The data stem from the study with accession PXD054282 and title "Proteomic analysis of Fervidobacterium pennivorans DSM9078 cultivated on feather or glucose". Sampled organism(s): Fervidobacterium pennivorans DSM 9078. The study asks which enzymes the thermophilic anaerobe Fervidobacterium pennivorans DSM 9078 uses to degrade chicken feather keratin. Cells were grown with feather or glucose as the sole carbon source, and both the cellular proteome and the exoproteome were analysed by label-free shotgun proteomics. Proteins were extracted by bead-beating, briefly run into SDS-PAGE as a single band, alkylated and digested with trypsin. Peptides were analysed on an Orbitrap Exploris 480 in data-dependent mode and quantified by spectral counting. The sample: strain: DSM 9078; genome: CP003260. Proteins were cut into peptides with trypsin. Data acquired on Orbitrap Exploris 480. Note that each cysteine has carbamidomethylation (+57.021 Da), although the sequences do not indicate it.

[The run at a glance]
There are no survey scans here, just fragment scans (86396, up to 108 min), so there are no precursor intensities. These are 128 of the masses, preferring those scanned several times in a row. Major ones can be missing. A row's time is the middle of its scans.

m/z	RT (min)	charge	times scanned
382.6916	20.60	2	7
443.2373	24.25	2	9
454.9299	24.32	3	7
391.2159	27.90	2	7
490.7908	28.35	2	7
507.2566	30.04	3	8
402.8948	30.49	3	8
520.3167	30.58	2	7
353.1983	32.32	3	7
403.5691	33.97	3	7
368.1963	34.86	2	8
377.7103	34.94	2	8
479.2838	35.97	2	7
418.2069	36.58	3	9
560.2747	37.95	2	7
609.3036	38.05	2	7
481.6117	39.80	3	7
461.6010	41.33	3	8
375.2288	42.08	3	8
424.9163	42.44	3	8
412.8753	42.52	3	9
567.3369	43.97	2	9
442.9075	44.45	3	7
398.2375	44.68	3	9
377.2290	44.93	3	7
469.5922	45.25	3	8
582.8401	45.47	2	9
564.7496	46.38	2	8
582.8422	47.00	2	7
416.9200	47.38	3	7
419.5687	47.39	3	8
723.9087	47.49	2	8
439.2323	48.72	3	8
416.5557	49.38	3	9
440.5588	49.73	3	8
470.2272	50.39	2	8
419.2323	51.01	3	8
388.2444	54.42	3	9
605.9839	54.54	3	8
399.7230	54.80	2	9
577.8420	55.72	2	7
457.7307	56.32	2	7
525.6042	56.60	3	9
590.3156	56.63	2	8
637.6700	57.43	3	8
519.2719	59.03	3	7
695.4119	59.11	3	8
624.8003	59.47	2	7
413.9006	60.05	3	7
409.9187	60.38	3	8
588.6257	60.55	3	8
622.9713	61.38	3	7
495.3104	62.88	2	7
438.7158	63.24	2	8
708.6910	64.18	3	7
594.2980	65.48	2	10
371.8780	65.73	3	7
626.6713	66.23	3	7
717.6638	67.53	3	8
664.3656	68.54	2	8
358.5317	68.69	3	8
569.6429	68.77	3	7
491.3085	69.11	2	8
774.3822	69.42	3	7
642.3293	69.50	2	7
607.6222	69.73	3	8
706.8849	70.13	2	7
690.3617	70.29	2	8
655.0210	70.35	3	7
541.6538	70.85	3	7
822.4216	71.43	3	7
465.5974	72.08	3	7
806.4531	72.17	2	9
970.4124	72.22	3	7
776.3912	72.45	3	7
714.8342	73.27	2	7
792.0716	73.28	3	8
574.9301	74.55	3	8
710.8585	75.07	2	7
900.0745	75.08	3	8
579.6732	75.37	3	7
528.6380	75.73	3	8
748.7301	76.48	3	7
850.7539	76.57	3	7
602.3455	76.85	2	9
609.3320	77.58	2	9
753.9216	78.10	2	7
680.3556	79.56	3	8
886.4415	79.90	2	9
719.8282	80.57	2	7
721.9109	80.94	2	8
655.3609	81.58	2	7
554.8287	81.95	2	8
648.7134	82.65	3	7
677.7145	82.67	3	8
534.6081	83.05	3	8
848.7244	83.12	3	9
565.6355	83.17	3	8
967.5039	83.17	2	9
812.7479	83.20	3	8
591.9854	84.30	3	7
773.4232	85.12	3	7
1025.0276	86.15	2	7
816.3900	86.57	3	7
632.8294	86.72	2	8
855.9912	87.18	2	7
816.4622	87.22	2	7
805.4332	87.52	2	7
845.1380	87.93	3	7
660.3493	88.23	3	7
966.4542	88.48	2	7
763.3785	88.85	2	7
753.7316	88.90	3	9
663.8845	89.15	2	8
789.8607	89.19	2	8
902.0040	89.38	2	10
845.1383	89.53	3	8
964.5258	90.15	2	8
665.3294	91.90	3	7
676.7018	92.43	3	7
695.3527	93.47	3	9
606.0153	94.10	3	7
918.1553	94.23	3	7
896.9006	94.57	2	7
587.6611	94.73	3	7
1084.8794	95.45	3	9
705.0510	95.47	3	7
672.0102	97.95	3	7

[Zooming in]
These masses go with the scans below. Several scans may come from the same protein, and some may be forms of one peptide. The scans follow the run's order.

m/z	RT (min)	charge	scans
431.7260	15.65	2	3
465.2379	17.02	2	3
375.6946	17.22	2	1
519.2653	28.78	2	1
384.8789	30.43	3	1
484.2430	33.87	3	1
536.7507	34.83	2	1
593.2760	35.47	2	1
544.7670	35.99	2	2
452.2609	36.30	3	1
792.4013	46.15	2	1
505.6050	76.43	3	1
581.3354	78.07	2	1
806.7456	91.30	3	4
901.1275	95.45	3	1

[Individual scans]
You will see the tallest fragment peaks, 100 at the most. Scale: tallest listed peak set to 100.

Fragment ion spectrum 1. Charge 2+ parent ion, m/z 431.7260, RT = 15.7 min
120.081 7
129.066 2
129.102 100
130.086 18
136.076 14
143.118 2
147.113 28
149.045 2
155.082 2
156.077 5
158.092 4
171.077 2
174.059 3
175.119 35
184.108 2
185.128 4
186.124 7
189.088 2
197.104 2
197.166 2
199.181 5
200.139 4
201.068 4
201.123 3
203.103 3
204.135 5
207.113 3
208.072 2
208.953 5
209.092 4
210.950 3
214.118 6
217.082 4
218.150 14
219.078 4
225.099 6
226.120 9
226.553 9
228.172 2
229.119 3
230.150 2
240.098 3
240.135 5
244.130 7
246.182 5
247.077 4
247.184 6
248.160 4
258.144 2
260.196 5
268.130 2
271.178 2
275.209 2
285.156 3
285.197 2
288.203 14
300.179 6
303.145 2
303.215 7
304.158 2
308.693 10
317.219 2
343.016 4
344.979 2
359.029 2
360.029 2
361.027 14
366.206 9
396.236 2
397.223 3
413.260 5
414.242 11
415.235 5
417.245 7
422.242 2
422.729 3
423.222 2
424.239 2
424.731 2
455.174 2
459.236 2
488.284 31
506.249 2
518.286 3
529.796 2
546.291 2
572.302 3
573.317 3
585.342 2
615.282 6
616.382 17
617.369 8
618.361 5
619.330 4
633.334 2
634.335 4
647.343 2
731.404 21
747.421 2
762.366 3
Candidate: MDKAELR - near certain, 99%
Source protein: YvlB/LiaX N-terminal domain-containing protein (Ferpe_0356, H9UAF3)
Peak annotations:
y1-NH3 158.092
y1 175.119
a2 219.078
b2 247.077
y2-NH3 271.178
y2 288.203
y5-NH3 2+ 300.179
y5 2+ 308.693
y6 2+ 366.206
y3 417.245
y4 488.284
y5 616.382
y6 731.404

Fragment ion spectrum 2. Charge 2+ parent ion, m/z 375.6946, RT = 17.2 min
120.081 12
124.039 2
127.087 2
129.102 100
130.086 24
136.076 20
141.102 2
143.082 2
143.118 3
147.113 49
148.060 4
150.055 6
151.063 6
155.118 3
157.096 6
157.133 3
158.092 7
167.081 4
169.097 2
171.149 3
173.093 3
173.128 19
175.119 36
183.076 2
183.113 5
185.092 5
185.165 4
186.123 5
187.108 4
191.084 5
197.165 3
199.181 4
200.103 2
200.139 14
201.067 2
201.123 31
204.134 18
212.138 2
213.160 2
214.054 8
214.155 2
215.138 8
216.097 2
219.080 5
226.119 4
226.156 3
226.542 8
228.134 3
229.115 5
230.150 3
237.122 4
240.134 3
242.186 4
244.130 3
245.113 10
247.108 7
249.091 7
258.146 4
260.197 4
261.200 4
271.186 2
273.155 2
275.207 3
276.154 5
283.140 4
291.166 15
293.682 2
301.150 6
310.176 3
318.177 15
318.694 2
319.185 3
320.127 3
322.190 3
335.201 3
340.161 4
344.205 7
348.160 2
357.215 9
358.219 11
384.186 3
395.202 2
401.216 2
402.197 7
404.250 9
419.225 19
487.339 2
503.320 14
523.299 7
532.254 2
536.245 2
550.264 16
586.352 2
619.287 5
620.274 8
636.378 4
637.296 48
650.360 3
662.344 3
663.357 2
Candidate: ISMTNGK - near certain, 99%
Source protein: YvlB/LiaX N-terminal domain-containing protein (Ferpe_0356, H9UAF3)
Peak annotations:
y1-H2O 129.102
y1-NH3 130.086
y1 147.113
a2 173.128
b2-H2O 183.113
y2-H2O 186.123
y2-NH3 187.108
b2 201.123
y2 204.134
y3-NH3 301.150
y3 318.177
internal SMT 320.127
y4-H2O 401.216
y4-NH3 402.197
y4 419.225
y5-H2O 532.254
y5 550.264
y6-H2O 619.287
y6-NH3 620.274
y6 637.296

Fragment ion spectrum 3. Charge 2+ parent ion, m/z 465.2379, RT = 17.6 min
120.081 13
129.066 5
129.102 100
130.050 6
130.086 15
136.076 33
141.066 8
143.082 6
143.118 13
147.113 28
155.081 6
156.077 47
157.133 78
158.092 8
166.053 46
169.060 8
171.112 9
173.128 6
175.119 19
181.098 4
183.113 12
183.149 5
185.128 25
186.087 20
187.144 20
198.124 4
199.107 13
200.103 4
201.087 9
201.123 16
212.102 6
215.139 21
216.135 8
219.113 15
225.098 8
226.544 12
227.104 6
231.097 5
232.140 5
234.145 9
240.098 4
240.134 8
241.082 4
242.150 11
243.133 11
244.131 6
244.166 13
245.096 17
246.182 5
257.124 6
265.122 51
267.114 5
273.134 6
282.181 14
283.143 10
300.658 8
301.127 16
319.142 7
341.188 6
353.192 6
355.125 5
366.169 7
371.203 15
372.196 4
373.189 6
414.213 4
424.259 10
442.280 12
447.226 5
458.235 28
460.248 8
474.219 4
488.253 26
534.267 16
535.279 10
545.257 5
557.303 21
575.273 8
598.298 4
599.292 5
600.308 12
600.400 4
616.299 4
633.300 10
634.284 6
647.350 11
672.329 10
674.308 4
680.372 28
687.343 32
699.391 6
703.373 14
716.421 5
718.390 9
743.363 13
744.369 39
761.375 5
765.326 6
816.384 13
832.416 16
Candidate: IESPEQAR - toss-up, 40%
Source protein: Aspartyl/glutamyl-tRNA(Asn/Gln) amidotransferase subunit B (gatB, H9UEJ8), if the peptide is right
Peak annotations:
y1-NH3 158.092
y1 175.119
a2 215.139
b2 243.133
y5 2+ 300.658
y5 600.308
y6 687.343
y7 816.384

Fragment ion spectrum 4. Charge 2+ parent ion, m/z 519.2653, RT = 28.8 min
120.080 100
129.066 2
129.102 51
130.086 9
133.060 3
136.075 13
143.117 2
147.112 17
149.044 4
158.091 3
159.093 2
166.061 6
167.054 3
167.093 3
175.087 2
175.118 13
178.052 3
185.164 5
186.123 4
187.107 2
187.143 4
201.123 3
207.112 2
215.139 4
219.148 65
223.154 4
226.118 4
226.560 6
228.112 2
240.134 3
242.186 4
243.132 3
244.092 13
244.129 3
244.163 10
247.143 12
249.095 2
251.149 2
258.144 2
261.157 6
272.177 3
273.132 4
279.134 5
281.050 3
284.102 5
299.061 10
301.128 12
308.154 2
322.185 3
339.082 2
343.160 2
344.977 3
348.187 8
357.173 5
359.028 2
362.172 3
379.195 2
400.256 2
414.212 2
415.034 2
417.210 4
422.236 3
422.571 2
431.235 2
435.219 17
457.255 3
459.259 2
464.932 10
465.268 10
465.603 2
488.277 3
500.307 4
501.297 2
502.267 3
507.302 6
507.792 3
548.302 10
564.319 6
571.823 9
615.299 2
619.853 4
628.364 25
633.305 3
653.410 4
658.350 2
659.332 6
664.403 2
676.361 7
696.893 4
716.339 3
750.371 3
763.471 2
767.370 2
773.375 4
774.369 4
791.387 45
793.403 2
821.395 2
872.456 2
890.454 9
Candidate: FVDQLSSNK - near certain, 99%
Source protein: ABC-type dipeptide transport system, periplasmic component (Ferpe_0304, H9UAA2)
Peak annotations:
immonium F 120.080
y1-H2O 129.102
y1-NH3 130.086
y1 147.112
internal LS 201.123
a2 219.148
internal DQ 244.092
y2-NH3 244.129
b2 247.143
y2 261.157
internal VDQ 343.160
y3 348.187
b3 362.172
y4-H2O 417.210
y4 435.219
y5 548.302
y6-H2O 658.350
y6-NH3 659.332
y6 676.361
y7-H2O 773.375
y7 791.387
y8 890.454

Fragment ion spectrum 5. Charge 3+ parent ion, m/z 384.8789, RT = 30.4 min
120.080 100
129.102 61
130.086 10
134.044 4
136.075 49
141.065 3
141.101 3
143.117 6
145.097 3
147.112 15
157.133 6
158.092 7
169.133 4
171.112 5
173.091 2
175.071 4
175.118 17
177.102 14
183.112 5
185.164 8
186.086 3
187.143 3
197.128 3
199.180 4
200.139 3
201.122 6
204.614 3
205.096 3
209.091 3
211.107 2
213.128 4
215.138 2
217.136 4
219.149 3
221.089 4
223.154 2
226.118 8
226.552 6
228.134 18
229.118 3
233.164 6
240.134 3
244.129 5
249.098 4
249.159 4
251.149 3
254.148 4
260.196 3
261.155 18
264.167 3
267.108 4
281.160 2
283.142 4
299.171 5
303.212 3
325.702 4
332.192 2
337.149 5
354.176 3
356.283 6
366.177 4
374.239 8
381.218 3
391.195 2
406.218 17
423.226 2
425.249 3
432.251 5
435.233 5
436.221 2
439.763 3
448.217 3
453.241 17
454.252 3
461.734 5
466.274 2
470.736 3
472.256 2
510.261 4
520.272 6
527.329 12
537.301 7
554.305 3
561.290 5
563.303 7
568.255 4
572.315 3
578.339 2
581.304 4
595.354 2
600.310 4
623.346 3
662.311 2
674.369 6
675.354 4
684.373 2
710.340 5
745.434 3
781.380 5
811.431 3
Candidate: IVEHLEKGLD - very likely, 90%
Source protein: Aspartyl/glutamyl-tRNA(Asn/Gln) amidotransferase subunit B (gatB, H9UEJ8)
Peak annotations:
y1 134.044
a2 185.164
y2-H2O 229.118
b4 2+ 240.134
y7 2+ 406.218
b7 2+ 425.249
y4 432.251
y8-H2O 2+ 461.734
y8 2+ 470.736
y9 2+ 520.272
y5 561.290
y6 674.369
y7 811.431

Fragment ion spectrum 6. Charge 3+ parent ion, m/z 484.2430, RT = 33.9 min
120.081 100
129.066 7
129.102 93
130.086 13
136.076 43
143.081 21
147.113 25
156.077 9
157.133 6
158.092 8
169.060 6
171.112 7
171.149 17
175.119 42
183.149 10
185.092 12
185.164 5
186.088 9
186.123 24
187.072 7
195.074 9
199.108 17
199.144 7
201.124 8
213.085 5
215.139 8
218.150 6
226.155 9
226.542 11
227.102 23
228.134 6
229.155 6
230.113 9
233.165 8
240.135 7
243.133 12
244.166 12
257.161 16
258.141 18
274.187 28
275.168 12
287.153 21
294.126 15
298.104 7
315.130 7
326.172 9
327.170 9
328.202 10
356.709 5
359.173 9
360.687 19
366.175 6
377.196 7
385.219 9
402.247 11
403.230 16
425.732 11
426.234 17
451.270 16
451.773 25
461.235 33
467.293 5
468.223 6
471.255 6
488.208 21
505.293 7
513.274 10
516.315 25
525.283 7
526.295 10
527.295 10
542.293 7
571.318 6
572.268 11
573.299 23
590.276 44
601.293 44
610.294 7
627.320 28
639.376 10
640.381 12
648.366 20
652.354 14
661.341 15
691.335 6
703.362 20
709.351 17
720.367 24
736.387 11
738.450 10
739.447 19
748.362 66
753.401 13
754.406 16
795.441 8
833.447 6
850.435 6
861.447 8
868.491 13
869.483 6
Candidate: SDREIFIEGEQK - near certain, 99%
Source protein: YvlB/LiaX N-terminal domain-containing protein (Ferpe_0356, H9UAF3)
Peak annotations:
immonium F 120.081
y1-H2O 129.102
y1-NH3 130.086
y1 147.113
y2-H2O 257.161
y2-NH3 258.141
y2 275.168
internal GEQ 315.130
b6-NH3 2+ 366.175
y4 461.235
b4 488.208
y5-H2O 572.268
a5 573.299
y5 590.276
b5 601.293
y6 703.362
a6 720.367
b6 748.362
a7 833.447
y7 850.435
b7 861.447

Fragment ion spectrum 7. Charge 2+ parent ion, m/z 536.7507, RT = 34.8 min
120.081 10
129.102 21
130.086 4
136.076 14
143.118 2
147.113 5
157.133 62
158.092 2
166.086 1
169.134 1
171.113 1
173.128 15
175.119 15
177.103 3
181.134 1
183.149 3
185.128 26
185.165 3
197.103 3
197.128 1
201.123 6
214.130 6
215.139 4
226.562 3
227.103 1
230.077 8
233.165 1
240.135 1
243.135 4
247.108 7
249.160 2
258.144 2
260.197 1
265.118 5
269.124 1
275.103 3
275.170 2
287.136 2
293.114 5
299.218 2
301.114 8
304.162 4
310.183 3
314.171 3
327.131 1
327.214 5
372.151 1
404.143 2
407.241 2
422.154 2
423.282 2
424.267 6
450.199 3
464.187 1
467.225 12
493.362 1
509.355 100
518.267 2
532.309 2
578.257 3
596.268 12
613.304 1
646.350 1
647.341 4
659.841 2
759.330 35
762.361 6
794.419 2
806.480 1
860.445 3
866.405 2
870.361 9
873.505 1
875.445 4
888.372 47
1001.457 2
Candidate: ALEYEYER - near certain, 99%
Source protein: Aspartyl/glutamyl-tRNA(Asn/Gln) amidotransferase subunit B (gatB, H9UEJ8)
Peak annotations:
immonium Y 136.076
a2 157.133
y1-NH3 158.092
y1 175.119
b2 185.128
internal LE-CO 215.139
internal LE 243.135
internal EY-CO 265.118
internal EY-H2O 275.103
y2-NH3 287.136
internal EY 293.114
y2 304.162
b3 314.171
internal EYE-H2O 404.143
internal EYE 422.154
y3-NH3 450.199
y3 467.225
y4-H2O 578.257
y4 596.268
y5 759.330
y6-H2O 870.361
y6 888.372
y7 1001.457

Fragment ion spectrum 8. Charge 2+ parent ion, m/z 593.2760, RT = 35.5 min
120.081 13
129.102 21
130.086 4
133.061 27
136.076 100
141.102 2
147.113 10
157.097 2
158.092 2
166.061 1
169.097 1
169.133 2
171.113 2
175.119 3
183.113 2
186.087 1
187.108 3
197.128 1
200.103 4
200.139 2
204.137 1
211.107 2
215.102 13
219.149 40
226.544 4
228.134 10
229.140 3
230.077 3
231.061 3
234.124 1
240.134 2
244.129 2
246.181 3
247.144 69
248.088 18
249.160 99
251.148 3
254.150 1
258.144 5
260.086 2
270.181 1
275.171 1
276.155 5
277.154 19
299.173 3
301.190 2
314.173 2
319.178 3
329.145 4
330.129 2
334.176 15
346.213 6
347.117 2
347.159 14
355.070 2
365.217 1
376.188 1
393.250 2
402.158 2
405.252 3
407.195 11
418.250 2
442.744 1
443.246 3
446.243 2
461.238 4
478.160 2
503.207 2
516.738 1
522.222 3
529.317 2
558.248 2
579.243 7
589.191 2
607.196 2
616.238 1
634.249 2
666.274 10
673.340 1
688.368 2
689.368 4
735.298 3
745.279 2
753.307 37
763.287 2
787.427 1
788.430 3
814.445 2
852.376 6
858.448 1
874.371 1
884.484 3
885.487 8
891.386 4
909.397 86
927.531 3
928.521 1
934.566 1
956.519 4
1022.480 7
Candidate: YIGVSSGDMEK - near certain, 99%
Source protein: Aspartyl/glutamyl-tRNA(Asn/Gln) amidotransferase subunit B (gatB, H9UEJ8)
Peak annotations:
y1-H2O 129.102
y1-NH3 130.086
immonium Y 136.076
y1 147.113
internal GV 157.097
internal VS-H2O 169.097
internal IG 171.113
internal VS 187.108
internal GVS 244.129
a2 249.160
y2-H2O 258.144
internal SGD 260.086
internal IGV 270.181
y2 276.155
b2 277.154
b3 334.176
internal SSGD 347.117
y3 407.195
y4 522.222
y5 579.243
y6 666.274
y7-H2O 735.298
y7 753.307
y8 852.376
y9-H2O 891.386
y9 909.397
y10 1022.480

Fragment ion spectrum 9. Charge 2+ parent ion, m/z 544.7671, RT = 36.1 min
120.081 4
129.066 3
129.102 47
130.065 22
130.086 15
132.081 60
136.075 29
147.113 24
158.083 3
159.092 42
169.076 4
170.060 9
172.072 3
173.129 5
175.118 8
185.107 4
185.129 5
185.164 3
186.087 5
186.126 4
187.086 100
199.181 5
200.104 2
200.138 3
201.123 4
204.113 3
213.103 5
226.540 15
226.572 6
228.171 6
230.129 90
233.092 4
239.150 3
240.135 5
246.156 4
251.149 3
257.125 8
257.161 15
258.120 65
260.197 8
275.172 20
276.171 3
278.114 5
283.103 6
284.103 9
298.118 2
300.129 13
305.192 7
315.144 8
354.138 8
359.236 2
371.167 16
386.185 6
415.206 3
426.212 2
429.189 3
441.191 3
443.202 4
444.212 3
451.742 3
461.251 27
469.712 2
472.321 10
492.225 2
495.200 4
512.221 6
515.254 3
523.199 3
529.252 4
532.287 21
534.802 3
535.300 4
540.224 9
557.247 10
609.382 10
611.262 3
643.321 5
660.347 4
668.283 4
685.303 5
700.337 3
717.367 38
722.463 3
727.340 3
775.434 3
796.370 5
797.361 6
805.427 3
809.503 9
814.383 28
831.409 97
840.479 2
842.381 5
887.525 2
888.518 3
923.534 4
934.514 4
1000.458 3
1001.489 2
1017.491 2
Candidate: AWNGQAWQK - near certain, 99%
Source protein: ABC-type dipeptide transport system, periplasmic component (Ferpe_0304, H9UAA2)
Peak annotations:
y1-H2O 129.102
y1-NH3 130.086
y1 147.113
immonium W 159.092
internal NG 172.072
internal GQ 186.087
internal QA 200.104
a2 230.129
internal GQA 257.125
y2-H2O 257.161
b2 258.120
y2 275.172
internal NGQ 300.129
internal WQ 315.144
internal NGQA 371.167
internal QAW 386.185
b4 429.189
internal GQAW 443.202
y3 461.251
a5 529.252
y4 532.287
b5-NH3 540.224
b5 557.247
b6-NH3 611.262
y5-NH3 643.321
y5 660.347
y6-NH3 700.337
y6 717.367
y7-NH3 814.383
y7 831.409
y8-NH3 1000.458
y8 1017.491

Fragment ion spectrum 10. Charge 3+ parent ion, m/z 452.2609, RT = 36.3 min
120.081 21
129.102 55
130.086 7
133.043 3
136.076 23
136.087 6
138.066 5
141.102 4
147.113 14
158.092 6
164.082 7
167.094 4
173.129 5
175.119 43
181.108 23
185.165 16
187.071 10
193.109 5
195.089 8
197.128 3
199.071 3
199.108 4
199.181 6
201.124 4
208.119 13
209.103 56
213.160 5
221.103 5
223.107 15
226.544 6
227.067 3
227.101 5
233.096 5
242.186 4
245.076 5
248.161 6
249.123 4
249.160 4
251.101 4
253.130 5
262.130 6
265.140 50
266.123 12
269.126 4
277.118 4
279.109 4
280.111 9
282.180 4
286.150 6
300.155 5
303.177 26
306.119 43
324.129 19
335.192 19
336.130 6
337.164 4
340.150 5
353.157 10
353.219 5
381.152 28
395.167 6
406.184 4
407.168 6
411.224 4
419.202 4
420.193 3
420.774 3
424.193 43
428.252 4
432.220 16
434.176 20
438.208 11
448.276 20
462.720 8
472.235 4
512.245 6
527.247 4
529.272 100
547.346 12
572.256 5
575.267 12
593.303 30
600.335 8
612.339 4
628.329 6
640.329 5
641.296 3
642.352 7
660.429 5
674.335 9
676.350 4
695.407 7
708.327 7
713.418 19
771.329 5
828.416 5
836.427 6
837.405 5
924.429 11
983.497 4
Candidate: IKATIGELPEQR - near certain, 98%
Source protein: Aspartyl/glutamyl-tRNA(Asn/Gln) amidotransferase subunit B (gatB, H9UEJ8)
Peak annotations:
y1-NH3 158.092
y1 175.119
b2 242.186
y4 2+ 265.140
y2-NH3 286.150
internal IGE 300.155
y2 303.177
y3 432.220
y4-NH3 512.245
y4 529.272
y11-H2O 2+ 612.339
y5 642.352
b7-H2O 695.407
b7 713.418
y7 828.416
Probably co-isolated: EDLVISTK (2+), giving y1 147.113, b2 245.076, y2 248.161, y3 335.192, y4 448.276, y5 547.346, y6 660.429

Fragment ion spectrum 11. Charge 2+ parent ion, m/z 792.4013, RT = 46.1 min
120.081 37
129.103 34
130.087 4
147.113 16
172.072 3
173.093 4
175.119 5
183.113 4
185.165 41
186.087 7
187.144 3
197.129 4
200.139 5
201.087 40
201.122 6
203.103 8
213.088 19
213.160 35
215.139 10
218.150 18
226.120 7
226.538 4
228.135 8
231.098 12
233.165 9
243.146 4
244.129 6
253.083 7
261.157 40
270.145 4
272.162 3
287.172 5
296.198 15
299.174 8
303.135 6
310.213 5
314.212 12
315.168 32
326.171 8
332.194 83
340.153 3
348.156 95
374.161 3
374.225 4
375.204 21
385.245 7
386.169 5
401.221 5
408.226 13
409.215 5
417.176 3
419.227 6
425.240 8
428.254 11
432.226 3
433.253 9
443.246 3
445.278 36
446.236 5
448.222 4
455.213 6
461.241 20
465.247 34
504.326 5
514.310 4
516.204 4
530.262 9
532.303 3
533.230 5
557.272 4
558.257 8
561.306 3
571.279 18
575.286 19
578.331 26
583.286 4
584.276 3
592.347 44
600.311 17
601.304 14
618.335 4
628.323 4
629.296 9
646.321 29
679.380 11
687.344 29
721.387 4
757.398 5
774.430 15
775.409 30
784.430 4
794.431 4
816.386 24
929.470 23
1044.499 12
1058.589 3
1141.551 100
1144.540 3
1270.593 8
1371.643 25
Candidate: IVTEPDIESPEQAR - near certain, 99%
Source protein: Aspartyl/glutamyl-tRNA(Asn/Gln) amidotransferase subunit B (gatB, H9UEJ8)
Peak annotations:
y1 175.119
a2 185.165
b2 213.160
b3-H2O 296.198
b3 314.212
internal PDI 326.171
b4-H2O 425.240
b4 443.246
internal EPDI 455.213
y10 2+ 571.279
y5-NH3 583.286
y5 600.311
y6 687.344
y7 816.386
y8 929.470
y9 1044.499
y10 1141.551
y11 1270.593
y12 1371.643

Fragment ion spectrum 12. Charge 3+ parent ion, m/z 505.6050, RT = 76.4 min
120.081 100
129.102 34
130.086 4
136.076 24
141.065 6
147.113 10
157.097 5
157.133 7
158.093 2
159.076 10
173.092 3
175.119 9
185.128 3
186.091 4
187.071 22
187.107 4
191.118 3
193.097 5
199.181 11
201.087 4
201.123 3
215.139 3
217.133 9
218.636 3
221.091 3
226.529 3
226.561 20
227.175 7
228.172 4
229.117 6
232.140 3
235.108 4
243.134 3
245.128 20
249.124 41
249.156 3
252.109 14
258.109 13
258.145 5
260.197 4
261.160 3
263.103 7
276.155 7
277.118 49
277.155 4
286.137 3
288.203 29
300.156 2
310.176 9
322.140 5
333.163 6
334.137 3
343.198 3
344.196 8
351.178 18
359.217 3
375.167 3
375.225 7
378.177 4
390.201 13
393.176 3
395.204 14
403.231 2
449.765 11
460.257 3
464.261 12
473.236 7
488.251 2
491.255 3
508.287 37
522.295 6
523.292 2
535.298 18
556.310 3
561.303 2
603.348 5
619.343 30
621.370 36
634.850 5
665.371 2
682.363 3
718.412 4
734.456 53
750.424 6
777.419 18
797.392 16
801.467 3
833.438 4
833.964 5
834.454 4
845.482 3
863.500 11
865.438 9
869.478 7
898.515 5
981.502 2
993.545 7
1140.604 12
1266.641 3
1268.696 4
Candidate: HNVIAFDVPFVEK - near certain, 99%
Source protein: YvlB/LiaX N-terminal domain-containing protein (Ferpe_0356, H9UAF3)
Peak annotations:
immonium F 120.081
y1-H2O 129.102
y1-NH3 130.086
y1 147.113
b2 252.109
y2-H2O 258.145
y2 276.155
y5 2+ 310.176
b3-H2O 333.163
internal AFD 334.137
internal VPF 344.196
b3 351.178
y3 375.225
b4 464.261
internal PFVE 473.236
b9-H2O 2+ 488.251
y4 522.295
b5 535.298
y5 619.343
b6 682.363
y6 718.412
b7 797.392
y7 833.438
Probably co-isolated: FELIIYGR (2+), giving y1 175.119, y2 232.140, b2 277.118, b3 390.201, y3 395.204, y4 508.287, y5 621.370, y6 734.456, y7 863.500

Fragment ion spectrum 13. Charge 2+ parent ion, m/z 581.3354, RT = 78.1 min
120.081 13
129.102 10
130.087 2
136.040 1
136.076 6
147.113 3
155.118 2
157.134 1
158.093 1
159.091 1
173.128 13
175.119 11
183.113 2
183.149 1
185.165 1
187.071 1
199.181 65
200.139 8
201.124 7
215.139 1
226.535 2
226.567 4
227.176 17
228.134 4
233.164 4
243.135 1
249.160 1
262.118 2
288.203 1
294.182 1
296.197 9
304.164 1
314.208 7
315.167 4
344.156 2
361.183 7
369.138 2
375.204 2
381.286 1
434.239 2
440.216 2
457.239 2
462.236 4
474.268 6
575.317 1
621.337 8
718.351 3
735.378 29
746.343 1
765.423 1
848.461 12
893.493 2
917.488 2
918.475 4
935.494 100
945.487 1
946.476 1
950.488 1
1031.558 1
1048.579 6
Candidate: LISINFIGER - near certain, 99%
Source protein: YvlB/LiaX N-terminal domain-containing protein (Ferpe_0356, H9UAF3)
Peak annotations:
immonium F 120.081
y1-NH3 158.093
internal IS-CO 173.128
y1 175.119
internal IS-H2O 183.113
internal GE 187.071
a2 199.181
internal IN-CO 200.139
internal IS 201.124
b2 227.176
internal IN 228.134
internal NF 262.118
b3-H2O 296.197
y2 304.164
b3 314.208
internal SIN 315.167
y3-NH3 344.156
y3 361.183
internal INF 375.204
y4-NH3 457.239
internal SINF 462.236
y4 474.268
y5 621.337
y6-NH3 718.351
y6 735.378
y7 848.461
y8-H2O 917.488
y8-NH3 918.475
y8 935.494
y9-NH3 1031.558
y9 1048.579

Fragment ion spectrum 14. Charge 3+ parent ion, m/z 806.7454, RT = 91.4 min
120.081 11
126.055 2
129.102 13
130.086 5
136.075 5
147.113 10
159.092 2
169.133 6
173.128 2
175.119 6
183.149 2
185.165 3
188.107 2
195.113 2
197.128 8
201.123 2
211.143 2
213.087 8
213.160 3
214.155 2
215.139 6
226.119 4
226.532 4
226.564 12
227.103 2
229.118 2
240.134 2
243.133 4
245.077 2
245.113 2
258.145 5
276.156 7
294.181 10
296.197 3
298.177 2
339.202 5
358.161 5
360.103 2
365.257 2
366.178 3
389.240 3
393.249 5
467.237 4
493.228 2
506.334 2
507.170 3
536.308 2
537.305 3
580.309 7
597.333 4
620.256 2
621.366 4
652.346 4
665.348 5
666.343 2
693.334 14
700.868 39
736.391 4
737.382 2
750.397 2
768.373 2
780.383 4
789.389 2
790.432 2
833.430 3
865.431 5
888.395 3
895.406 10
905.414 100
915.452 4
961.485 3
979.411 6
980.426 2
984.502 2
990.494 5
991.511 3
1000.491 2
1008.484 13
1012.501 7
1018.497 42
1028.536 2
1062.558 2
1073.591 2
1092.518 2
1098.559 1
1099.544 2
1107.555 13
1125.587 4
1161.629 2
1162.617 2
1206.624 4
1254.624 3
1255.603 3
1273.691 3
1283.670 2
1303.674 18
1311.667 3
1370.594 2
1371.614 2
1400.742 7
Candidate: RYFPEPDIPPVVLDDEFIEK - near certain, 99%
Source protein: Aspartyl/glutamyl-tRNA(Asn/Gln) amidotransferase subunit B (gatB, H9UEJ8)
Peak annotations:
immonium F 120.081
y1-H2O 129.102
y1-NH3 130.086
immonium Y 136.075
y1 147.113
internal PV-CO 169.133
internal IP-CO 183.149
internal VL-CO 185.165
internal PP 195.113
internal PV 197.128
internal DI-CO 201.123
internal IP 211.143
internal PD 213.087
internal VL 213.160
internal IE-CO 215.139
internal PE 227.103
internal DI 229.118
internal IE 243.133
internal DE 245.077
y2-H2O 258.145
y2 276.156
internal PPV 294.181
internal PVV 296.197
internal DDE 360.103
y3 389.240
internal PPVV 393.249
b3 467.237
internal PPVVL 506.334
internal DDEF 507.170
y4 536.308
y11 2+ 652.346
y5 665.348
b5 693.334
y12 2+ 700.868
y6 780.383
b7-NH3 888.395
y7 895.406
b7 905.414
b8-H2O 1000.491
y8 1008.484
b8 1018.497
y9 1107.555
y10 1206.624
a11 1283.670
y11 1303.674
b11 1311.667
y12 1400.742

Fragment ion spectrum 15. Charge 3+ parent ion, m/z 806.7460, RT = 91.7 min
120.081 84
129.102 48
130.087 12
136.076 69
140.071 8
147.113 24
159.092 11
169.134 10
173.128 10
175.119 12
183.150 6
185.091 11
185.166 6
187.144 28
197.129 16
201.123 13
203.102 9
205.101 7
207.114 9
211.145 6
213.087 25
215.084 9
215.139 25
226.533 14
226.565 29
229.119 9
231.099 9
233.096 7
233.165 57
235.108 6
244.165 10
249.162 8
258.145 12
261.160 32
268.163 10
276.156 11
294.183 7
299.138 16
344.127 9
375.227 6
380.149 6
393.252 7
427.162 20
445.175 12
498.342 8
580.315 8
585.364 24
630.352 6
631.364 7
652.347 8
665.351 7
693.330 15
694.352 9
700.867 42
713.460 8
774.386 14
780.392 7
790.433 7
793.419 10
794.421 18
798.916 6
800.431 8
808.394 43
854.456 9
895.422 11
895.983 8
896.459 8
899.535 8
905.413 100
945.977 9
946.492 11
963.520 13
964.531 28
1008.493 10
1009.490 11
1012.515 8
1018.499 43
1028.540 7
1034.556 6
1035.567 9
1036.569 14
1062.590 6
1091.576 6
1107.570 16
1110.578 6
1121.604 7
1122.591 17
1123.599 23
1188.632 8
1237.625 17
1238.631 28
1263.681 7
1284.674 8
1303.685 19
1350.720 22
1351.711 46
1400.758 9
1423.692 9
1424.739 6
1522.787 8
Same precursor as scan 14 and at about the same time. Recurring here: that scan's y6, y7, y8, y9, y11, y11 2+, y12 and y12 2+.
Candidate: RYFPEPDIPPVVLDDEFIEK - near certain, 99%
Source protein: Aspartyl/glutamyl-tRNA(Asn/Gln) amidotransferase subunit B (gatB, H9UEJ8)
Peak annotations:
immonium F 120.081
y1-H2O 129.102
y1-NH3 130.087
immonium Y 136.076
y1 147.113
y2-H2O 258.145
y2 276.156
internal PPV 294.183
internal PPVV 393.252
y11 2+ 652.347
y5 665.351
b5 693.330
y12 2+ 700.867
y6 780.392
y15-H2O 2+ 854.456
y7 895.422
b7 905.413
y8 1008.493
y8 13C 1009.490
b8 1018.499
y9 1107.570
y10-H2O 1188.632
y11 1303.685
y12 1400.758

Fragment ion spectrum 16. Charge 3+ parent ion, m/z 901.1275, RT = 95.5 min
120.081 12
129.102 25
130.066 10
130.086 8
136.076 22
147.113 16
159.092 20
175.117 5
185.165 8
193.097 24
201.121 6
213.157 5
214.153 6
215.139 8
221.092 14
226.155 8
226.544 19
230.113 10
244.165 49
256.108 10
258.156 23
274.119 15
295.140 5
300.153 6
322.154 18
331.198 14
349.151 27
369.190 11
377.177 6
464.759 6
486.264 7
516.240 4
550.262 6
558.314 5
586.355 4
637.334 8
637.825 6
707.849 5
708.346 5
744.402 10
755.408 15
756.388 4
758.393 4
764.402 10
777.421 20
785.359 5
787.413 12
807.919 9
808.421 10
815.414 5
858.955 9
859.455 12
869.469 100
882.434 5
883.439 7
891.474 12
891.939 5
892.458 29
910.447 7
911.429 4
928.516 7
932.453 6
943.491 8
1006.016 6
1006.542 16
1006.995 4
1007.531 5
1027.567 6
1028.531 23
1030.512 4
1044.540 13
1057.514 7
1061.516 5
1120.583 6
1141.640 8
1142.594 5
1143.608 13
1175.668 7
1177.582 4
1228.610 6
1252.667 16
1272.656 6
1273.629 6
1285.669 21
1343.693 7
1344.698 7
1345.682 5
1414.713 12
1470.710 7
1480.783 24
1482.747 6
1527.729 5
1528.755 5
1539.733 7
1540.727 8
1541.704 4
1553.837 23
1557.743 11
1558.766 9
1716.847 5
Candidate: GYQITQFFYPLAEHGFLEVEGKK - near certain, 99%
Source protein: Aspartyl/glutamyl-tRNA(Asn/Gln) amidotransferase subunit B (gatB, H9UEJ8)
Peak annotations:
immonium F 120.081
y1-H2O 129.102
y1-NH3 130.086
immonium Y 136.076
y1 147.113
a2 193.097
b2 221.092
b3 349.151
y14 2+ 777.421
y15 2+ 858.955
y15 2+ 13C 859.455
y17 2+ 1006.016
y9 1006.542
b17 2+ 1006.995
y19 2+ 1120.583
y10 1143.608
y11 1272.656
y12 1343.693
y12 13C 1344.698
b13-H2O 1540.727
y14 1553.837
b13 1558.766

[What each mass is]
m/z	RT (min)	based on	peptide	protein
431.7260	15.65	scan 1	MDKAELR	YvlB/LiaX N-terminal domain-containing protein (H9UAF3)
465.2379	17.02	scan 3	IESPEQAR (only a guess)	gatB, if the peptide is right
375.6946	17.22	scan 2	ISMTNGK	YvlB/LiaX N-terminal domain-containing protein (H9UAF3)
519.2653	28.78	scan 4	FVDQLSSNK	ABC-type dipeptide transport system, periplasmic component (H9UAA2)
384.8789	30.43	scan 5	IVEHLEKGLD	gatB
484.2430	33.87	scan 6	SDREIFIEGEQK	YvlB/LiaX N-terminal domain-containing protein (H9UAF3)
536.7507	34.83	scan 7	ALEYEYER	gatB
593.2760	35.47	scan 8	YIGVSSGDMEK	gatB
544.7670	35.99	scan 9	AWNGQAWQK	ABC-type dipeptide transport system, periplasmic component (H9UAA2)
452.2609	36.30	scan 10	IKATIGELPEQR	gatB
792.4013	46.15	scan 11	IVTEPDIESPEQAR	gatB
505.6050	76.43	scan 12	HNVIAFDVPFVEK	YvlB/LiaX N-terminal domain-containing protein (H9UAF3)
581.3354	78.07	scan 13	LISINFIGER	YvlB/LiaX N-terminal domain-containing protein (H9UAF3)
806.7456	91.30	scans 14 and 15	RYFPEPDIPPVVLDDEFIEK	gatB
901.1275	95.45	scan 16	GYQITQFFYPLAEHGFLEVEGKK	gatB

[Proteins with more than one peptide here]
- Scans 1, 2, 6, 12 and 13: 5 peptides of YvlB/LiaX N-terminal domain-containing protein (Ferpe_0356, H9UAF3). These scans cover residues 1-7, 61-67, 130-142, 151-162 and 259-268 of its 358 residues.
- Scans 4 and 9: 2 peptides of ABC-type dipeptide transport system, periplasmic component (Ferpe_0304, H9UAA2). These scans cover residues 317-325 and 431-439 of its 616 residues.
- Scans 5, 7, 8, 10, 11, 14, 15 and 16: 7 peptides of Aspartyl/glutamyl-tRNA(Asn/Gln) amidotransferase subunit B (gatB, H9UEJ8). These scans cover residues 94-116, 158-171, 183-193, 230-247 and 275-306 of its 479 residues. Scan 3 may belong here too.